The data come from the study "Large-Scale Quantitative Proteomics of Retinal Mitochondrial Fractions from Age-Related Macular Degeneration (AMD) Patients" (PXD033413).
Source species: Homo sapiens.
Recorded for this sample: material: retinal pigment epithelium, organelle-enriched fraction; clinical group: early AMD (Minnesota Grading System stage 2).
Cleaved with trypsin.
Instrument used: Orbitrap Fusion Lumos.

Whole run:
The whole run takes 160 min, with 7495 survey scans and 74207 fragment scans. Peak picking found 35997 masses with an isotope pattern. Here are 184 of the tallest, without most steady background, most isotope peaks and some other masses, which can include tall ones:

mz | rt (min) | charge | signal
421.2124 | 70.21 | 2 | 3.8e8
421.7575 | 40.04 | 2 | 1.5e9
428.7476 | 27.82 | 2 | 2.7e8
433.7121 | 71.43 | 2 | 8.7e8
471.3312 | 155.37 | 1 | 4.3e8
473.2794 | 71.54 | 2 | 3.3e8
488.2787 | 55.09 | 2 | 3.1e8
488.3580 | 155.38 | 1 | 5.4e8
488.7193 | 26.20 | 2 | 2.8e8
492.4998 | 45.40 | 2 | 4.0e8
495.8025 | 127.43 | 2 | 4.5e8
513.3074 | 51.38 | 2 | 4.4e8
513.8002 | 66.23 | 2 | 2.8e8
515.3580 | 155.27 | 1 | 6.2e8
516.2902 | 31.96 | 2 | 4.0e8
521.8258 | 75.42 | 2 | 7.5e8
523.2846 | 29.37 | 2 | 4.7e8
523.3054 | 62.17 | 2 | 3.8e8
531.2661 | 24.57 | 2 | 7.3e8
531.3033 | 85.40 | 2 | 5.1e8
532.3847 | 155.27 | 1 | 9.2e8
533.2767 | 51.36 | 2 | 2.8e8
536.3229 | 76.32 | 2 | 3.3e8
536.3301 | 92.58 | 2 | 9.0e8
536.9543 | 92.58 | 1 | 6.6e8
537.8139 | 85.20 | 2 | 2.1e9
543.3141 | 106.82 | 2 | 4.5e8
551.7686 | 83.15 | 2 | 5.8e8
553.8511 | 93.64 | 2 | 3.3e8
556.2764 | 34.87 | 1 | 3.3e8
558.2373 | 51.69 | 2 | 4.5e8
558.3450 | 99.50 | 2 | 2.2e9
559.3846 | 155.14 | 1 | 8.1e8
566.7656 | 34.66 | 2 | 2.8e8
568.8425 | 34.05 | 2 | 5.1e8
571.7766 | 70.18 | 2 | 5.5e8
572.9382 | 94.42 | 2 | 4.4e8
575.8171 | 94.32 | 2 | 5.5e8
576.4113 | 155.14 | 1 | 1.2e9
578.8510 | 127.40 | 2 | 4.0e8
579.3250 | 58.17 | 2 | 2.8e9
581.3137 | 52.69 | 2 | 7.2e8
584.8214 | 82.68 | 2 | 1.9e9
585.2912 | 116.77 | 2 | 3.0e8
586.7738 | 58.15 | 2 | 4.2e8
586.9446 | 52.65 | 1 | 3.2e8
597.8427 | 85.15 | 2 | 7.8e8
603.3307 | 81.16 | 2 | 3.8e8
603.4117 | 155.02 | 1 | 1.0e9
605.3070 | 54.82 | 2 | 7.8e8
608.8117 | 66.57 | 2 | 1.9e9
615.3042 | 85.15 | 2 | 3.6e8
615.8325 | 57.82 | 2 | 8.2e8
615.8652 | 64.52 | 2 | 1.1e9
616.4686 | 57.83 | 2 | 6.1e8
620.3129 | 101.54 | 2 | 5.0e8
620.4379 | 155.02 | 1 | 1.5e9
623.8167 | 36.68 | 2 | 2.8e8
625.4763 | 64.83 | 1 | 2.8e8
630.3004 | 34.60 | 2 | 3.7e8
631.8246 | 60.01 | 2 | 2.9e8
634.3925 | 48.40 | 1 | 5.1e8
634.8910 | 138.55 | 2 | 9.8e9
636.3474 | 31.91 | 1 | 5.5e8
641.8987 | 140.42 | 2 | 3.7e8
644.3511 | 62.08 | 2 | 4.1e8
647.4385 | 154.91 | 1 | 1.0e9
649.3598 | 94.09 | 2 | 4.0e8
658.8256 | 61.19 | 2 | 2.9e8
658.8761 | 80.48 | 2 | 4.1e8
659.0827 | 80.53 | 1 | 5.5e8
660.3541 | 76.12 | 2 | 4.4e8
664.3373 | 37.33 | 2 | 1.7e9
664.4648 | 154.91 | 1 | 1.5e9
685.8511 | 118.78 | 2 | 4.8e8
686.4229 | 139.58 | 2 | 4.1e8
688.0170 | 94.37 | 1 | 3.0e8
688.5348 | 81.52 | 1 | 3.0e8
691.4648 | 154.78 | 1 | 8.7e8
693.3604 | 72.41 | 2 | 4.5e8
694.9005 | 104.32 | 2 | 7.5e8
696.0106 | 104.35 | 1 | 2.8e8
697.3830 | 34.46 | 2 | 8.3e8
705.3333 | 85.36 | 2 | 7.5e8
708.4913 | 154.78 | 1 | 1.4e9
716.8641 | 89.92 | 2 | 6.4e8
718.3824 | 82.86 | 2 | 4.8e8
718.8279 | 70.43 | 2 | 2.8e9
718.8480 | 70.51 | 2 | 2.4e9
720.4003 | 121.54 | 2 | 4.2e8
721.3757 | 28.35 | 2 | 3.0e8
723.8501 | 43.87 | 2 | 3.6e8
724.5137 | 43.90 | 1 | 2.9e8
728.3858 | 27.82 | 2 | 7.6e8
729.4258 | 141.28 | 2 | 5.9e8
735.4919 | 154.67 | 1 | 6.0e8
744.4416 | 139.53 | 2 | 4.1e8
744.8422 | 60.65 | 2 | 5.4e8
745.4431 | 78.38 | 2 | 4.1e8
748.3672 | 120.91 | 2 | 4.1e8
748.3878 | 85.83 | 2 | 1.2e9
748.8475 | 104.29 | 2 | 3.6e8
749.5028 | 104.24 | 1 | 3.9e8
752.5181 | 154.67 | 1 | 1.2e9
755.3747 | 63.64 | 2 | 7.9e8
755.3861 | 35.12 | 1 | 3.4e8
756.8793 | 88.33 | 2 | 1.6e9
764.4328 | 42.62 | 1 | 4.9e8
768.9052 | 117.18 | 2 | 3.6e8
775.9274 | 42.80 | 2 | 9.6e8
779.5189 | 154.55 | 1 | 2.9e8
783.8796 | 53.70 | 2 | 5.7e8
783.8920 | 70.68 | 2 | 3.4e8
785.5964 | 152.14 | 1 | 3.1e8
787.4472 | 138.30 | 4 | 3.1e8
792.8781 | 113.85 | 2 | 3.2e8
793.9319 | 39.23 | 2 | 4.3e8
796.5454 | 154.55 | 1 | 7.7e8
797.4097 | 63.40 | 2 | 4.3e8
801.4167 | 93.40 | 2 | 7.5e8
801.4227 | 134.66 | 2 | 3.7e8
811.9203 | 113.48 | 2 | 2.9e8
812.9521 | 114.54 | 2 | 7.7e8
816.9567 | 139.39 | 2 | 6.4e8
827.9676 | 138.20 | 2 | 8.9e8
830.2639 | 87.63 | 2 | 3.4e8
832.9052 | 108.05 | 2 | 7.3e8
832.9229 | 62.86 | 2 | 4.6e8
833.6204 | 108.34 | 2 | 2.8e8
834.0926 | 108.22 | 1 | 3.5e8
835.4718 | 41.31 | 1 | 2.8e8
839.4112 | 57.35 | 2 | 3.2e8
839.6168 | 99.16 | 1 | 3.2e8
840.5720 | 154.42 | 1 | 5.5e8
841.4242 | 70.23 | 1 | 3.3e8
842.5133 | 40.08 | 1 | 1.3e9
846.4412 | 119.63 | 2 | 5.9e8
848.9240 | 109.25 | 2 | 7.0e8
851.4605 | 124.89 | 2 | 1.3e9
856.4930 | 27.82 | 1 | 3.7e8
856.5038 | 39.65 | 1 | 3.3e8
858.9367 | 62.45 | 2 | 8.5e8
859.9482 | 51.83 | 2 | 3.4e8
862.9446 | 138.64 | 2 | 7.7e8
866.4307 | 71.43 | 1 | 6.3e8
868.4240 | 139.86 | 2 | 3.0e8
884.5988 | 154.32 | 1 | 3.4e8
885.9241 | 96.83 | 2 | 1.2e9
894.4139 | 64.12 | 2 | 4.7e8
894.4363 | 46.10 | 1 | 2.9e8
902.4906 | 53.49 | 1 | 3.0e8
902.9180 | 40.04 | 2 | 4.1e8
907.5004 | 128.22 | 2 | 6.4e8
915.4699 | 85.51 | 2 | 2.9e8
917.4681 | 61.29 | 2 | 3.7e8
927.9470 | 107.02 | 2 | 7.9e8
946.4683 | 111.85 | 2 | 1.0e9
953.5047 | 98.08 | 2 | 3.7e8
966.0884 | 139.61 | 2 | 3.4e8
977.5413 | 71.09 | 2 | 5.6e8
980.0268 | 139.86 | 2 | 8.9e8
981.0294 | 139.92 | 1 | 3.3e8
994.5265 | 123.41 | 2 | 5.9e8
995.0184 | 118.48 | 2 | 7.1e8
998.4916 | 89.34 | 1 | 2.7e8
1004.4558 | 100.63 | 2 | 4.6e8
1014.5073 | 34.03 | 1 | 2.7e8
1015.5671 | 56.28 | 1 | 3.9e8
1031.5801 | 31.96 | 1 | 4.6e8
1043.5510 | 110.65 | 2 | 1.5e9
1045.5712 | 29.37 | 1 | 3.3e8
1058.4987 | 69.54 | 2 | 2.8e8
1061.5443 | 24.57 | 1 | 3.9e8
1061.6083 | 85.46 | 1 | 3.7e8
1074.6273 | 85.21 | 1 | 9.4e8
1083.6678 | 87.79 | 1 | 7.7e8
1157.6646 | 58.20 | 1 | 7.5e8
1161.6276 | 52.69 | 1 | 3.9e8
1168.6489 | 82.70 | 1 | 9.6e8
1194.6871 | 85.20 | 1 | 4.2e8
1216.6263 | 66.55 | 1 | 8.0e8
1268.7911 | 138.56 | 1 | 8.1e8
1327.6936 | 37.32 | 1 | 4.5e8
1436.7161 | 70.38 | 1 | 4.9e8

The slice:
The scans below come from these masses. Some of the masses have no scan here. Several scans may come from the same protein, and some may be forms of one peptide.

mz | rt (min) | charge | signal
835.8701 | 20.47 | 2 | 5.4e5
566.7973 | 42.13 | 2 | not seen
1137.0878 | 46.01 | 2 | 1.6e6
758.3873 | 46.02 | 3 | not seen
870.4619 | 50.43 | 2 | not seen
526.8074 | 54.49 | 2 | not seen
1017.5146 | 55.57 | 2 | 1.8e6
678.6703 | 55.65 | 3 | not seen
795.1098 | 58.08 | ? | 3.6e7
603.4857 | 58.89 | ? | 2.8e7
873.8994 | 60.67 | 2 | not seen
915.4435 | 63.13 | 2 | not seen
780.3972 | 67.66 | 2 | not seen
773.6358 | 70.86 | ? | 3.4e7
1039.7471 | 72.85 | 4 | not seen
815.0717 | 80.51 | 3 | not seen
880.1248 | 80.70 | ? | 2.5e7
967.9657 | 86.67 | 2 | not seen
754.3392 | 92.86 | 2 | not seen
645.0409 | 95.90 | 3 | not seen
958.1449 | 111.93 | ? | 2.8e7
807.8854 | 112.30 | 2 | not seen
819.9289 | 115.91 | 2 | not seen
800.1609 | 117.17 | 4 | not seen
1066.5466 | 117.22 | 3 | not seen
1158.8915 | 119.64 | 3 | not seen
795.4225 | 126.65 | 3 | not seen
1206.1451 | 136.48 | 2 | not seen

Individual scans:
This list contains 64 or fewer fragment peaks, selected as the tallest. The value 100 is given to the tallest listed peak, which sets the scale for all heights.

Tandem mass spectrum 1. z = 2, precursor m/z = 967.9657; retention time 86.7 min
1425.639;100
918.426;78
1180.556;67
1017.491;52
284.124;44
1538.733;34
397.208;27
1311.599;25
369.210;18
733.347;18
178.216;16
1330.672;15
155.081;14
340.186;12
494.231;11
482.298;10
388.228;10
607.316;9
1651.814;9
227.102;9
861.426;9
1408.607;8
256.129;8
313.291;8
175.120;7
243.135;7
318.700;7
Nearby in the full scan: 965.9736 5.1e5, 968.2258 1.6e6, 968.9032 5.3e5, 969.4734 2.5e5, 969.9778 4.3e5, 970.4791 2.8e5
Candidates: {"GPELINMYVGQSEENVR": "99%"}
Peak identities:
155.081	b2
175.120	y1
227.102	int PE
243.135	int EL
256.129	a3
284.124	b3
340.186	int PEL
369.210	a4
388.228	y3
397.208	b4
607.316	b6-NH3
733.347	y6
918.426	b8
1017.491	b9
1180.556	y10
1311.599	y11
1408.607	y12-NH3
1425.639	y12
1538.733	y13
1651.814	y14

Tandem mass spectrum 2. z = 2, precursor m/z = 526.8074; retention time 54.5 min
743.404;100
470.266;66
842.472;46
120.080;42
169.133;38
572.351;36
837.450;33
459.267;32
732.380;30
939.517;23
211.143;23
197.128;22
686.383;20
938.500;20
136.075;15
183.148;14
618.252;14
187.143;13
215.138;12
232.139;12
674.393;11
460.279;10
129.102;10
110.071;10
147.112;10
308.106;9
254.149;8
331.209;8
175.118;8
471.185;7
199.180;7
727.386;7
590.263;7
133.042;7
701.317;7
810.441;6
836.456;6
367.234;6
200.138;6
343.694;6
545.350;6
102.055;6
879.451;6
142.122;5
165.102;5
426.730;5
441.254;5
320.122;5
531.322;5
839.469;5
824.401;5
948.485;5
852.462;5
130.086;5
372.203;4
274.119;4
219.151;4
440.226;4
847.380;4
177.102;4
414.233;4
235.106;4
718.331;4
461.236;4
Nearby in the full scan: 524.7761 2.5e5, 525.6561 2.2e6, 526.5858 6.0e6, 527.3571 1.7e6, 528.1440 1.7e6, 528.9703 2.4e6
Candidates: {"IPVGPE(+14.02)TLGR": "75%"}
Peak identities:
175.118	y1
183.148	a2
211.143	b2
232.139	y2
254.149	int PVG
343.694	y6²⁺
367.234	b4
372.203	y7²⁺
470.266	y9²⁺
686.383	y6
743.404	y7
842.472	y8
939.517	y9

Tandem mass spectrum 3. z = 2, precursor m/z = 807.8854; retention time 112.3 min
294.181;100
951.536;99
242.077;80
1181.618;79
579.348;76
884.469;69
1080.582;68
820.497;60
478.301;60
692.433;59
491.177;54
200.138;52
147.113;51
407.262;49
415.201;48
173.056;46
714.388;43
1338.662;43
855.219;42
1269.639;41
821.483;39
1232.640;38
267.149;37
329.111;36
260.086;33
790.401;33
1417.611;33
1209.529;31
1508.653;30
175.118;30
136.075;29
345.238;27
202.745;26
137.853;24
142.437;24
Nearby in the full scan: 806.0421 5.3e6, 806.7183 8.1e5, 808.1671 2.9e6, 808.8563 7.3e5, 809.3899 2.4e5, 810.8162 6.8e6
Candidates: {"DGSSSTEMQLTAIFK": "99%"}
Peak identities:
147.113	y1
173.056	b2
242.077	b3-H2O
260.086	b3
294.181	y2
329.111	b4-H2O
407.262	y3
478.301	y4
579.348	y5
692.433	y6
820.497	y7
951.536	y8
1080.582	y9
1181.618	y10
1338.662	y12-NH3

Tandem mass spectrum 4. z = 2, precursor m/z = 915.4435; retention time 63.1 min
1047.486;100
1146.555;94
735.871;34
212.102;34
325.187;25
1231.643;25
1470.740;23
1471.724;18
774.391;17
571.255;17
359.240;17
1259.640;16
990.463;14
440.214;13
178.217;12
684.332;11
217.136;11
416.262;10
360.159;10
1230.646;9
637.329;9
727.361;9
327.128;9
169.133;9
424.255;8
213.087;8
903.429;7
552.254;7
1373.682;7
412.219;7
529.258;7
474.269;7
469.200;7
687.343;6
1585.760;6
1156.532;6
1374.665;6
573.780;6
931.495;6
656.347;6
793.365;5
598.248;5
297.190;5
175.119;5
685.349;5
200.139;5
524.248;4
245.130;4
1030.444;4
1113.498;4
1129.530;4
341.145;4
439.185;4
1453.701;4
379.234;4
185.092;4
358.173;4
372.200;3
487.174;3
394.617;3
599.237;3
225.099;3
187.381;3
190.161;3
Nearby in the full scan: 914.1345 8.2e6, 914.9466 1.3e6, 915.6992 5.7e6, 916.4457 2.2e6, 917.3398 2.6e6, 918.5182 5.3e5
Candidates: {"IMDPNIVGSEHYDVAR(+14.02)": "25%", "IMDPNIVGSEHYD(+14.02)VAR": "20%"}
Peak identities under the best match:
185.092	int DP-CO
212.102	int PN
213.087	int DP
217.136	a2
245.130	b2
325.187	int PNI
327.128	int DPN
359.240	y3
360.159	b3
424.255	int PNIV
440.214	int DPNI
474.269	y4
524.248	y9²⁺
571.255	b5
573.780	y10²⁺
637.329	y5
656.347	a6
684.332	b6
687.343	y12²⁺
727.361	y13-NH3²⁺
735.871	y13²⁺
774.391	y6
903.429	y7
990.463	y8
1047.486	y9
1129.530	y10-NH3
1146.555	y10
1259.640	y11
1373.682	y12
1453.701	y13-NH3
1470.740	y13
1585.760	y14

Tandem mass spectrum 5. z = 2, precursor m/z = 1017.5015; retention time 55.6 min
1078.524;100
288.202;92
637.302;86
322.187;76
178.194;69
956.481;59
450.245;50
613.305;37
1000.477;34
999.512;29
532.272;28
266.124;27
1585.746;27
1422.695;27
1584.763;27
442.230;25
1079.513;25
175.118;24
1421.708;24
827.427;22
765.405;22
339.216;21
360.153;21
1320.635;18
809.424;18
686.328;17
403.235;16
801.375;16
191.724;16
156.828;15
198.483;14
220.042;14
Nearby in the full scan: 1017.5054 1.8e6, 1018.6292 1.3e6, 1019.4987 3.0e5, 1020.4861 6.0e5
Candidates: {"ALHQYTLEPSEKPFDMK": "99%"}
Peak identities:
266.124	int HQ
322.187	b3
360.153	int PFD
442.230	int PSEK
450.245	b4
613.305	b5
637.302	y5
765.405	y6
809.424	b7-H2O
827.427	b7
956.481	b8
1078.524	y9
1320.635	y11
1421.708	y12
1584.763	y13

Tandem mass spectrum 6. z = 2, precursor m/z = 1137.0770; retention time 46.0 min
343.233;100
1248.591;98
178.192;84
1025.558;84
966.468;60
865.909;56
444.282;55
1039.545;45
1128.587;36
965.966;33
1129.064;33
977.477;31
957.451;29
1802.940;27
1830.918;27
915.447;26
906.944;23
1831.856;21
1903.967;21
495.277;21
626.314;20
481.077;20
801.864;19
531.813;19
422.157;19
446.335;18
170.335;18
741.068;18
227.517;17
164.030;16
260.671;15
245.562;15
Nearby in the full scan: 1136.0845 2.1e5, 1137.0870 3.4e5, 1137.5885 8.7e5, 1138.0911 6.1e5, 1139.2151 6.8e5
Candidates: {"LMLHMHVDRDPQEQVTPVK": "90%"}
Peak identities:
343.233	y3
444.282	y4
495.277	b4
626.314	b5
801.864	b13²⁺
865.909	b14²⁺
906.944	b15-NH3²⁺
915.447	b15²⁺
957.451	b16-NH3²⁺
965.966	b16²⁺
966.468	b16²⁺ iso1
977.477	b8
1025.558	y9
1128.587	p-NH3²⁺
1248.591	b10

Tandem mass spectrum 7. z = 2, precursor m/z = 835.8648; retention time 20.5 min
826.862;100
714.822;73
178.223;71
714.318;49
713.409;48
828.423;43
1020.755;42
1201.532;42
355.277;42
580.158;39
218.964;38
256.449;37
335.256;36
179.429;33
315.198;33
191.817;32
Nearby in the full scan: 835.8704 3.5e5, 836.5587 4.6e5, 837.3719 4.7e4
Candidates: {"ENPEEDEDQRNPAK": "90%"}
Peak identities:
315.198	y3
713.409	y6
714.318	y12²⁺
714.822	y12²⁺ iso1
826.862	p-H2O²⁺
828.423	y7
1201.532	y10

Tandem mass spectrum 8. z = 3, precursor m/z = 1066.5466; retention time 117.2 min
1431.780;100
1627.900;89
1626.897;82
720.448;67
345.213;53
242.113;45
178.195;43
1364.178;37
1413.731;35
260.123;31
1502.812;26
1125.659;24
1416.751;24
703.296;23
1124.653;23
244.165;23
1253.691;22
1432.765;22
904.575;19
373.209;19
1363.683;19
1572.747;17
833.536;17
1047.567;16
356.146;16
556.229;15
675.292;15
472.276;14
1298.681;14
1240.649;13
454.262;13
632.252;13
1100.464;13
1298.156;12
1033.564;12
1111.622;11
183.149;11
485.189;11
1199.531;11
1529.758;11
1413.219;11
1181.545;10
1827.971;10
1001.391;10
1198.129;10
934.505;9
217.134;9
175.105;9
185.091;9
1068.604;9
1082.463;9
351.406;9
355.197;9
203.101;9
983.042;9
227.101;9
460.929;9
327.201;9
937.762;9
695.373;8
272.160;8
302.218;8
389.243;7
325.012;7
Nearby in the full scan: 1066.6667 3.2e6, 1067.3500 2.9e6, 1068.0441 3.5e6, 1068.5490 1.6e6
Candidates: {"TTGIVMDSGDGVTHTVPIYEGYALPHAILR(+14.02)": "40%"}
Peak identities:
175.105	a2
185.091	b2-H2O
203.101	b2
242.113	b3-H2O
260.123	b3
272.160	int TGI
302.218	y2
345.213	a4
355.197	b4-H2O
373.209	b4
454.262	b5-H2O
472.276	b5
720.448	y6
833.536	y7
904.575	y8
1124.653	y10
1125.659	y10 iso1
1240.649	y23²⁺
1253.691	y11
1298.156	y24²⁺
1363.683	y25²⁺
1364.178	y25²⁺ iso1
1413.219	y26²⁺
1416.751	y12
1626.897	y14
1627.900	y14 iso1

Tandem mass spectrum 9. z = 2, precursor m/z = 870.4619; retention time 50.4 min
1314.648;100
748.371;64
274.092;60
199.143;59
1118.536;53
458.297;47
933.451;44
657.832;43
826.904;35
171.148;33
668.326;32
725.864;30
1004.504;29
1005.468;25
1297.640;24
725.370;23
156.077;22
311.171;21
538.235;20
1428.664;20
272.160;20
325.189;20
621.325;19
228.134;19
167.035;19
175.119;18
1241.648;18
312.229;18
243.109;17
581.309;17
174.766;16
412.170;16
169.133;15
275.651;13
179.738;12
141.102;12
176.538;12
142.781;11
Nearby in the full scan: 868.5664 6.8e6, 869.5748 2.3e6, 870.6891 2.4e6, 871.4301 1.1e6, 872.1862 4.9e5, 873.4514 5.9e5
Candidates: {"VVLNPVNAGQPLHASSH": "99%"}
Peak identities:
156.077	y1
171.148	a2
199.143	b2
228.134	int LN
243.109	y2
311.171	int NPV
312.229	b3
325.189	int LNP
538.235	y5
657.832	y13²⁺
748.371	y7
933.451	y9
1004.504	y10
1118.536	y11
1297.640	y13-NH3
1314.648	y13

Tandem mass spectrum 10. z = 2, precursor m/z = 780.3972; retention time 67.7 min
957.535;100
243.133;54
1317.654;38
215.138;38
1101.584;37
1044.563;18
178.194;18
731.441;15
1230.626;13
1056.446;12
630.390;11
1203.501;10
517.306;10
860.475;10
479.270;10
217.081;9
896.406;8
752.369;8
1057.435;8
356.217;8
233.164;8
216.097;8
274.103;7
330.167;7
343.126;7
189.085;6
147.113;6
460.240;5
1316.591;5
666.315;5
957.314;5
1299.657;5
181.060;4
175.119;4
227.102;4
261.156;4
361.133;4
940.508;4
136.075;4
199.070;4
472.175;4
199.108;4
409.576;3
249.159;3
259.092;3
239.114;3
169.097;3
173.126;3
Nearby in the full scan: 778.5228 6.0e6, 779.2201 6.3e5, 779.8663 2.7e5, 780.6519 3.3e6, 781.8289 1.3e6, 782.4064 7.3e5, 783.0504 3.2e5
Candidates: {"LESEGSPETLTNLR(+14.02)": "40%"}
Peak identities:
189.085	int ES-CO
199.070	int ES-H2O
199.108	int PE-CO
215.138	a2
216.097	int TN
217.081	int ES
227.102	int PE
243.133	b2
274.103	int SEG
330.167	b3
361.133	int SEGS
479.270	y8²⁺
517.306	y4
630.390	y5
731.441	y6
860.475	y7
940.508	y8-NH3
957.535	y8
1044.563	y9
1101.584	y10
1230.626	y11
1299.657	y12-H2O
1317.654	y12

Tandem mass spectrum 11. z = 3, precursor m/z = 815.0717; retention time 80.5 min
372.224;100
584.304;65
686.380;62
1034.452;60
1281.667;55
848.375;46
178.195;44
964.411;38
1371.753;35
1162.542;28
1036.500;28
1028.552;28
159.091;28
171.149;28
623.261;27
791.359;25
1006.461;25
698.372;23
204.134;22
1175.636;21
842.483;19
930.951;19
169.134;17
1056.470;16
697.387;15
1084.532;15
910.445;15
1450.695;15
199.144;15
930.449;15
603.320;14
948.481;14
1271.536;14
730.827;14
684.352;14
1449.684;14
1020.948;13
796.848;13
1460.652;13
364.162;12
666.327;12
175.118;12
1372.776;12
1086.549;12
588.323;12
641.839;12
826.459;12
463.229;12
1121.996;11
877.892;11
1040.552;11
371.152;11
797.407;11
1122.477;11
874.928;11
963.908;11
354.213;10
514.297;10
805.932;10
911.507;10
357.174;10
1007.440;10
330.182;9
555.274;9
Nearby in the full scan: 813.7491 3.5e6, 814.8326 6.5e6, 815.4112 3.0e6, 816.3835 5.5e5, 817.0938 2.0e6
Candidates: unidentified

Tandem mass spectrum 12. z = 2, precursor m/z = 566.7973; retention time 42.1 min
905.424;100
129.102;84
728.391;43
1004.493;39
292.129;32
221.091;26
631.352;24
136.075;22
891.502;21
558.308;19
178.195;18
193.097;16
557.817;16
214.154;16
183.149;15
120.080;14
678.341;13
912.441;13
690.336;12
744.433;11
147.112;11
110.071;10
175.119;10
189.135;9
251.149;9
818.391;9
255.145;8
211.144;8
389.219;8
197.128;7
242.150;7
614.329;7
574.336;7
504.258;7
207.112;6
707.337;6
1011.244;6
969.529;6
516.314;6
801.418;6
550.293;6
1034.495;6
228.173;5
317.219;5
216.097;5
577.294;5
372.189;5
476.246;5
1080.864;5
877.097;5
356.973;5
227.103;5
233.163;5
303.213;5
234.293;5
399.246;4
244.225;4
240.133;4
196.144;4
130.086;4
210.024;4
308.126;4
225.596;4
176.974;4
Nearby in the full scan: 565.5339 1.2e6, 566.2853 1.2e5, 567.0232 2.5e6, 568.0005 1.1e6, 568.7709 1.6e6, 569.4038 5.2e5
Candidates: {"KVSQWWE(+14.02)R": "65%", "KVSQWWER(+14.02)": "20%"}
Peak identities under the best match:
175.119	y1
211.144	b2-NH3
228.173	b2
504.258	y3
690.336	y4
818.391	y5
905.424	y6
1004.493	y7

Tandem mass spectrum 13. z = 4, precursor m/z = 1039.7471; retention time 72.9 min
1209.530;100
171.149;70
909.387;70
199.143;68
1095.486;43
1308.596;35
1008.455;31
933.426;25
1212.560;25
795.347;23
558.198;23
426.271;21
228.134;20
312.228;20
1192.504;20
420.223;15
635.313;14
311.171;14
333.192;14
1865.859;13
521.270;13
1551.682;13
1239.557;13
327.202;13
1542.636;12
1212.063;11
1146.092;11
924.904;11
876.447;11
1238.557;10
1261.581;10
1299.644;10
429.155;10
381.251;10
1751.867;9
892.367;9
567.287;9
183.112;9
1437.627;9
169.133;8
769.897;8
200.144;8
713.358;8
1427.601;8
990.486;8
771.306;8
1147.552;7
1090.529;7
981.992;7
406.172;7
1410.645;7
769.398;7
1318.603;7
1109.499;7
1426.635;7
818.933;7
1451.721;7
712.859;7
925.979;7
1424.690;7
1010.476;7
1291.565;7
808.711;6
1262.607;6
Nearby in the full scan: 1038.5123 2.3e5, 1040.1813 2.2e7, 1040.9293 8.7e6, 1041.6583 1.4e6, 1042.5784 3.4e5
Compared with scan 9, the neutral mass is about 2416.05 Da heavier. Recurring here: that scan's b2 and b3. Shifted by that mass, divided by the ion's charge: scan 9's y13²⁺ to 1865.859 (y34²⁺ here).
Candidates: {"VVLNPVNAGQPLHASSHQLVDNPGC(+57.02)NEVNSVNC(+57.02)NTSWK": "90%"}
Peak identities:
171.149	a2
199.143	b2
200.144	b2 iso1
228.134	int LN
311.171	int NPV
312.228	b3
327.202	int VLN
333.192	y2
420.223	y3
426.271	b4
429.155	int NPGC(+57.02)
521.270	y4
558.198	int PGC(+57.02)NE
567.287	int PVNAGQ
635.313	y5
795.347	y6
892.367	y7-NH3
909.387	y7
1008.455	y8
1095.486	y9
1146.092	b22²⁺
1192.504	y10-NH3
1209.530	y10
1291.565	y11-NH3
1308.596	y11
1424.690	b27²⁺
1437.627	y12
1551.682	y13
1865.859	y34²⁺

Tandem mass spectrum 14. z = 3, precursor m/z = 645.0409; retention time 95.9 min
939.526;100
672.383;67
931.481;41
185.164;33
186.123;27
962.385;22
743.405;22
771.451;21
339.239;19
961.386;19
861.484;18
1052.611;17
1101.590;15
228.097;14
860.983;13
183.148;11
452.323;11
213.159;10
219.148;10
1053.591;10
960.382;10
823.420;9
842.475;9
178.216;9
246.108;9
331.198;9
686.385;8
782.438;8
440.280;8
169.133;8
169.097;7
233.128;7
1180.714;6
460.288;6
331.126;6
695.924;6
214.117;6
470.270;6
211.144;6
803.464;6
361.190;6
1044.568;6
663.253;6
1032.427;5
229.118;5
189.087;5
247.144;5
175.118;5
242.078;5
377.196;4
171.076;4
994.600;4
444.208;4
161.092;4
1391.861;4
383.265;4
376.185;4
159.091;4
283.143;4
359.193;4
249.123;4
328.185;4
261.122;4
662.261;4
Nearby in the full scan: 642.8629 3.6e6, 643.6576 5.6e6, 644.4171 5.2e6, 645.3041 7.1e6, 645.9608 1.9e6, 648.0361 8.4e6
Candidates: {"VLDSGAPIKIPVGPE(+14.02)TLGR": "40%", "VLDSGAPIKIPVGPETLGR(+14.02)": "25%"}
Peak identities under the best match:
175.118	y1
185.164	a2
213.159	b2
328.185	b3
331.126	int DSGA
339.239	int PIK
452.323	int PIKI
470.270	y9²⁺
686.385	y6
695.924	y13²⁺
743.405	y7
803.464	y16²⁺
842.475	y8
860.983	y17²⁺
861.484	y17²⁺ iso1
939.526	y9
994.600	b10
1052.611	y10
1180.714	y11

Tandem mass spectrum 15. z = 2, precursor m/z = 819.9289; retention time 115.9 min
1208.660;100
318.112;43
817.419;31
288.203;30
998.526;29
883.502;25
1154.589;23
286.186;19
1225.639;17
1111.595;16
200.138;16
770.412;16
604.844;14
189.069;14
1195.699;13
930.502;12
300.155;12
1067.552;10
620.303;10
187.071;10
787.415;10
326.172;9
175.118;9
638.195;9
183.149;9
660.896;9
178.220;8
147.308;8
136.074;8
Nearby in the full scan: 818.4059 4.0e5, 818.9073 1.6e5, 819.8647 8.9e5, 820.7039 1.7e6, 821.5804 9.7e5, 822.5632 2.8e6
Candidates: {"MGELPLDINIQEPR(+14.02)": "40%", "MGELPLDINIQE(+14.02)PR": "40%"}
Peak identities under the best match:
187.071	int GE
189.069	b2
286.186	y2
300.155	int GEL
318.112	b3
326.172	int PLD
604.844	y10²⁺
770.412	y6
883.502	y7
998.526	y8
1111.595	y9
1208.660	y10

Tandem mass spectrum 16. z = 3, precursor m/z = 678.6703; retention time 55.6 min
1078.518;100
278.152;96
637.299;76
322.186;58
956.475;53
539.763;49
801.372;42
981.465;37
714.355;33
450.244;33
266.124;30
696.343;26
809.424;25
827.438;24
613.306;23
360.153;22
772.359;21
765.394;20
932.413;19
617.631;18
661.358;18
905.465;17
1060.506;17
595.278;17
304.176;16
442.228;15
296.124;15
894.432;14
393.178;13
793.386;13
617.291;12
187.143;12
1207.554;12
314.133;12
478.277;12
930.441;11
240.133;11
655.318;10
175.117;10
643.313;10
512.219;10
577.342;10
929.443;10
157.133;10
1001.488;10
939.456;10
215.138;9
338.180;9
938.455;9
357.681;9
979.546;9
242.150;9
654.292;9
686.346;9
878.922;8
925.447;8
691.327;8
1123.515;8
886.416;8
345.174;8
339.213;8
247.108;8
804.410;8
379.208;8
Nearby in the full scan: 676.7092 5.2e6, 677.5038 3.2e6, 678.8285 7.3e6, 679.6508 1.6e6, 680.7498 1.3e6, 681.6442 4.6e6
The same neutral mass as scan 5, at another charge and at about the same time. Recurring here: scan 5's b3, b4, b5, b7, b8, y5, y6 and y9.
Candidates: {"ALHQYTLEPSEKPFDMK": "99%"}
Peak identities:
157.133	a2
187.143	int TL-CO
215.138	int TL
266.124	int HQ
278.152	y2
296.124	int EPS-H2O
304.176	b3-H2O
314.133	int EPS
322.186	b3
345.174	int SEK
357.681	b6²⁺
360.153	int PFD
379.208	int LHQ
393.178	y3
442.228	int PSEK
450.244	b4
539.763	y9²⁺
595.278	y10-H2O²⁺
613.306	b5
617.291	y15³⁺
617.631	y15³⁺ iso1
637.299	y5
686.346	int PSEKPF
696.343	b6-H2O
714.355	b6
765.394	y6
809.424	b7-H2O
827.438	b7
878.922	b15²⁺
894.432	y7
925.447	y15²⁺
939.456	b8-NH3
956.475	b8
981.465	y8
1060.506	y9-H2O
1078.518	y9
1207.554	y10

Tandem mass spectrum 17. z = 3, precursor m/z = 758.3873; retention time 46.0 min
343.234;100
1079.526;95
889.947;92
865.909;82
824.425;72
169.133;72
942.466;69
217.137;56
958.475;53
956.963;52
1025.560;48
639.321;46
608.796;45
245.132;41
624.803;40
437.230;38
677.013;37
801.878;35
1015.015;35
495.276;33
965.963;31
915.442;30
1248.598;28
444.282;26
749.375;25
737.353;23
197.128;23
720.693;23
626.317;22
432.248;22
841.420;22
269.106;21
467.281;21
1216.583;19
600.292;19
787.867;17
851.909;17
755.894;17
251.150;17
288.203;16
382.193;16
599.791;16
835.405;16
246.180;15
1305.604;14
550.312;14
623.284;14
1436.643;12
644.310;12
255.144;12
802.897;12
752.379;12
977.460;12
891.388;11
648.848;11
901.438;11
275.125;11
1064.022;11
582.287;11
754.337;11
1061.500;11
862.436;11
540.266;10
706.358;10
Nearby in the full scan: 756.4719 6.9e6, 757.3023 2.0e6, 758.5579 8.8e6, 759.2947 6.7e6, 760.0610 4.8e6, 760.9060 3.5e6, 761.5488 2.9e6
The same neutral mass as scan 6, at another charge and at about the same time. The peaks in common include scan 6's b10, b13²⁺, b14²⁺, b15²⁺, b16²⁺, y3, y4 and y9.
Candidates: {"LMLHMHVDRDPQEQVTPVK": "99%"}
Peak identities:
169.133	int PV-CO
197.128	int PV
217.137	a2
245.132	b2
246.180	y2
251.150	int LH
269.106	int HM
343.234	y3
382.193	b6²⁺
444.282	y4
467.281	a4
495.276	b4
582.287	int PQEQV
624.803	b10²⁺
626.317	b5
639.321	y16³⁺
648.848	y11²⁺
677.013	y17³⁺
706.358	y12²⁺
720.693	y18³⁺
737.353	b12²⁺
752.379	p-H2O³⁺
755.894	y13²⁺
801.878	b13²⁺
824.425	y14²⁺
862.436	b7
865.909	b14²⁺
889.947	y15²⁺
915.442	b15²⁺
956.963	b16-H2O²⁺
958.475	y16²⁺
965.963	b16²⁺
977.460	b8
1015.015	y17²⁺
1025.560	y9
1064.022	b18²⁺
1248.598	b10

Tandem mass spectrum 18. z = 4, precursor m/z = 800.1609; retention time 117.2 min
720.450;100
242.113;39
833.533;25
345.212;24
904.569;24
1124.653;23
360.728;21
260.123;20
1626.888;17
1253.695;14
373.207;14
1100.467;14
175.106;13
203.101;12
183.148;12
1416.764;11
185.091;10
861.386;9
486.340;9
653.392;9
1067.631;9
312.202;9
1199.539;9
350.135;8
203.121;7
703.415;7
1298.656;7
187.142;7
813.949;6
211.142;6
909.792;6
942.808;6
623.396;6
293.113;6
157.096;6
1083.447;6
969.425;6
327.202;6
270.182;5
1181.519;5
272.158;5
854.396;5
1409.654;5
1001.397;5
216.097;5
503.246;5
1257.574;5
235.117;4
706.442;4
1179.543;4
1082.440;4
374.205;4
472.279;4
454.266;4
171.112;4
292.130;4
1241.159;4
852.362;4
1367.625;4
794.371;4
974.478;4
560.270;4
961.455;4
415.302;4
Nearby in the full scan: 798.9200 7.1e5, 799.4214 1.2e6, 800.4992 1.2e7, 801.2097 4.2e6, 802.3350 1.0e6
Candidates: {"TTGIVMDSGDGVTHTVPIYEGYALPHAILR(+14.02)": "85%"}
Peak identities:
157.096	int GV
171.112	int GI
175.106	a2
183.148	int PI-CO
185.091	b2-H2O
203.101	b2
211.142	int PI
235.117	int PH
242.113	b3-H2O
260.123	b3
270.182	int GIV
272.158	int TGI
292.130	int GYA
293.113	int YE
312.202	y5²⁺
345.212	a4
350.135	int YEG
360.728	y6²⁺
373.207	b4
374.205	int PIY
415.302	y3
454.266	b5-H2O
472.279	b5
486.340	y4
503.246	int PIYE
560.270	int PIYEG
623.396	y5
720.450	y6
813.949	y14²⁺
833.533	y7
904.569	y8
1067.631	y9
1124.653	y10
1253.695	y11
1416.764	y12
1626.888	y14

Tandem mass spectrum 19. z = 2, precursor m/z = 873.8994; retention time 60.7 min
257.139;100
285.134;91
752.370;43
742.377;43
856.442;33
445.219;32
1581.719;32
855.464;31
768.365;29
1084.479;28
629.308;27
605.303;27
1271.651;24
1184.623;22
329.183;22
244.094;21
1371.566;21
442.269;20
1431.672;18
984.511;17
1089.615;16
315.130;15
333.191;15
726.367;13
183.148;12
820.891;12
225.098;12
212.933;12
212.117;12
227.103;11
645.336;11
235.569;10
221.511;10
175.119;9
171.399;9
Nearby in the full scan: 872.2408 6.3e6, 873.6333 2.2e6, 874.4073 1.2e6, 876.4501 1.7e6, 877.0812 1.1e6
Candidates: {"NEAC(+57.02)SSLELPNNEIR isolated at M+1": "60%", "N(+0.98)EAC(+57.02)SSLELPNNEIR": "30%"}
Peak identities under the best match:
175.119	y1
244.094	b2
315.130	b3
645.336	y5
742.377	y6
855.464	y7
984.511	y8
1084.479	b10-NH3
1184.623	y10
1271.651	y11
1431.672	y12

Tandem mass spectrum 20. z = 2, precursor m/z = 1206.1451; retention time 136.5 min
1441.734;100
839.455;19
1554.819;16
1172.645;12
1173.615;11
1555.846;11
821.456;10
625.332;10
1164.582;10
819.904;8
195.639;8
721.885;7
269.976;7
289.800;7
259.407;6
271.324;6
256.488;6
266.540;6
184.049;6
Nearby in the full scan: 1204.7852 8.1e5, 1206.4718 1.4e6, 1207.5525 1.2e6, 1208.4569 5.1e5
Candidates: {"LISDNEALVDDKQLDSVKPRR": "60%"}
Peak identities:
1441.734	b13
1554.819	b14
1555.846	y13

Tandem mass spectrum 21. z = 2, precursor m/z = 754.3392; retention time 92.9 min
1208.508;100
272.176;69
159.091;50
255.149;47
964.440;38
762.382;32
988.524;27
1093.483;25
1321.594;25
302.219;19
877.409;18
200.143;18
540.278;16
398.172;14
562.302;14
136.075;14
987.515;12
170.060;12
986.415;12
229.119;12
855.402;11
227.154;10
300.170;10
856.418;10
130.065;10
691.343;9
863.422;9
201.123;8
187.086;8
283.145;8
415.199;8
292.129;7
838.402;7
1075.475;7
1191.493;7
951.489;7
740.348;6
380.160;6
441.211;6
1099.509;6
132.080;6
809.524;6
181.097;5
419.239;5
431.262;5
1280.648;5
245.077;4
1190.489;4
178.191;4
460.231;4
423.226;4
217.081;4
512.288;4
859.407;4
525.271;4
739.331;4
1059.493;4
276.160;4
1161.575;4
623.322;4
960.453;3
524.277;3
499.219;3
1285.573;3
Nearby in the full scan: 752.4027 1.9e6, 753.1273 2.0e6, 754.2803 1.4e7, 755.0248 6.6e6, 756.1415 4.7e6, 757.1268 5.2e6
Candidates: {"WLDESDAEMELR(+14.02)": "85%", "WLDESDAEME(+14.02)LR": "5%"}
Peak identities under the best match:
159.091	W immonium
201.123	int LD-CO
217.081	int ES
229.119	int LD
245.077	int DE
272.176	a2
300.170	b2
302.219	y2
415.199	b3
431.262	y3
562.302	y4
691.343	y5
762.382	y6
877.409	y7
964.440	y8
1075.475	y9-H2O
1093.483	y9
1190.489	y10-H2O
1191.493	y10-NH3
1208.508	y10
1321.594	y11

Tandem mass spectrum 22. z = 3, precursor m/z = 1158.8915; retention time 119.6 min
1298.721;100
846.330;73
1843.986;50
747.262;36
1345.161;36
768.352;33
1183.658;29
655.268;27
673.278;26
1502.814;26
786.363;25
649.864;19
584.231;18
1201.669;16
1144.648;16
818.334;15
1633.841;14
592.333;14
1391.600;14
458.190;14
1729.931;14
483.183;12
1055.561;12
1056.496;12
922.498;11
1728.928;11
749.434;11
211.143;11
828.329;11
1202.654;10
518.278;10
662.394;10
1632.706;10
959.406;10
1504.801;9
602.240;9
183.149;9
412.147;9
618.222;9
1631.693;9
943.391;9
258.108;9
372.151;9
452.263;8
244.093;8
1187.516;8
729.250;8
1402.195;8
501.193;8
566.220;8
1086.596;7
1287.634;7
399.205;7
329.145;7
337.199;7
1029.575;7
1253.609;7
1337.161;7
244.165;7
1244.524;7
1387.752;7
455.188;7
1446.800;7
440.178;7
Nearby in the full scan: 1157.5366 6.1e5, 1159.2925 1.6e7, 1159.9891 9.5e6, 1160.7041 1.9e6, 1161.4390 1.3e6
Candidates: {"ATEGGGEALPSGSEC(+57.02)EVPLMGFPGPGLQSPLHAKP": "90%"}
Peak identities:
183.149	int LP-CO
211.143	int LP
244.093	int EGG
244.165	y2
258.108	int GEA
329.145	int PSGS
337.199	int HAK
399.205	int PLMG
452.263	y4
455.188	b6-H2O
458.190	int PSGSE
584.231	b7-H2O
592.333	y12-H2O²⁺
602.240	b7
618.222	int PSGSEC(+57.02)
649.864	y13²⁺
655.268	b8-H2O
662.394	y6
673.278	b8
749.434	y7
768.352	b9-H2O
786.363	b9
922.498	y18²⁺
1029.575	y10-H2O
1144.648	y11
1183.658	y12-H2O
1201.669	y12
1287.634	y25-H2O²⁺
1298.721	y13
1345.161	y26²⁺
1502.814	y15
1631.693	b17
1632.706	b17 iso1
1633.841	y16
1728.928	y17-H2O
1729.931	y17-H2O iso1
1843.986	y18

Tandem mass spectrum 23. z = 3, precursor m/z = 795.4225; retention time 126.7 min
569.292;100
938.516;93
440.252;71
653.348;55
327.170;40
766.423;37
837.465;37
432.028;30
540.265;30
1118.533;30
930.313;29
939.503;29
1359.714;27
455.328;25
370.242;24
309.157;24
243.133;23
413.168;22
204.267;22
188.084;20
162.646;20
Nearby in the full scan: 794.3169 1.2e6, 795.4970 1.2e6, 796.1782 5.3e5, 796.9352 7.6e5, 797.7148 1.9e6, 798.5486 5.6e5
Candidates: {"KQIGYDVLAEDTITALLHNNR": "90%"}
Peak identities:
370.242	b3
540.265	y4
653.348	y5
766.423	y6
837.465	y7
938.516	y8

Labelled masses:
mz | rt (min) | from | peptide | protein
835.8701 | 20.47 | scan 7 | ENPEEDEDQRNPAK | SOAT1
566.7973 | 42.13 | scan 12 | KVSQWWE(+14.02)R (site uncertain) | HACD3
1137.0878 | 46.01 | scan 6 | LMLHMHVDRDPQEQVTPVK | ITPR1
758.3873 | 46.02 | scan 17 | LMLHMHVDRDPQEQVTPVK | ITPR1
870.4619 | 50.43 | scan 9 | VVLNPVNAGQPLHASSH | ITPR1
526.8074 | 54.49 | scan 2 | IPVGPE(+14.02)TLGR (uncertain) | ATP5F1B, if the peptide is right
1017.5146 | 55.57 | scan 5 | ALHQYTLEPSEKPFDMK | COPG2
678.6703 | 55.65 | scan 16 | ALHQYTLEPSEKPFDMK | COPG2
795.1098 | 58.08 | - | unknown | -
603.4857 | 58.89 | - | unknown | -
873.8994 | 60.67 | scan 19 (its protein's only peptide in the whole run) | NEAC(+57.02)SSLELPNNEIR isolated at M+1 (uncertain) | NAALADL2 (rests on one peptide)
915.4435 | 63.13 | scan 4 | IMDPNIVGSEHYDVAR(+14.02) (only a guess) | ATP5F1B, if the peptide is right
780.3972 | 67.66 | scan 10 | LESEGSPETLTNLR(+14.02) (only a guess) | HACD3, if the peptide is right
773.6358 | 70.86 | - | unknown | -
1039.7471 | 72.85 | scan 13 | VVLNPVNAGQPLHASSHQLVDNPGC(+57.02)NEVNSVNC(+57.02)NTSWK | ITPR1
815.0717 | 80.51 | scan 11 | unknown | -
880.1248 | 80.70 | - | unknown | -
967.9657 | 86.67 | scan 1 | GPELINMYVGQSEENVR | PEX6
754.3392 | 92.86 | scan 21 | WLDESDAEMELR(+14.02) (site uncertain) | HACD3
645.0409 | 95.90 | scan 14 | VLDSGAPIKIPVGPE(+14.02)TLGR (only a guess) | ATP5F1B, if the peptide is right
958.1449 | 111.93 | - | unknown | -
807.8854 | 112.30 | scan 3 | DGSSSTEMQLTAIFK | IMPG1
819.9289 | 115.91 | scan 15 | MGELPLDINIQEPR(+14.02) (only a guess) | SFXN3, if the peptide is right
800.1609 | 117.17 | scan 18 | TTGIVMDSGDGVTHTVPIYEGYALPHAILR(+14.02) | ACTG1 (or a close relative)
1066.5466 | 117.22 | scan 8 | TTGIVMDSGDGVTHTVPIYEGYALPHAILR(+14.02) (only a guess) | ACTG1 (or a close relative), if the peptide is right
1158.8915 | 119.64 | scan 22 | ATEGGGEALPSGSEC(+57.02)EVPLMGFPGPGLQSPLHAKP | VASN
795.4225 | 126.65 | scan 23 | KQIGYDVLAEDTITALLHNNR | ITPR1
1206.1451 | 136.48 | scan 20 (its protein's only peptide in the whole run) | LISDNEALVDDKQLDSVKPRR (uncertain) | HIVEP1, if the peptide is right (rests on one peptide)

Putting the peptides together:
- Scans 6, 9, 13, 17 and 23: 4 peptides of Inositol 1,4,5-trisphosphate-gated calcium channel ITPR1 (ITPR1, Q14643). These scans cover residues 182-219, 583-603 and 785-803 of its 2758 residues.
- Scans 12 and 21: 2 peptides of Very-long-chain (3R)-3-hydroxyacyl-CoA dehydratase 3 (HACD3, Q9P035). These scans cover residues 85-92 and 110-121 of its 362 residues. Scan 10 may belong here too.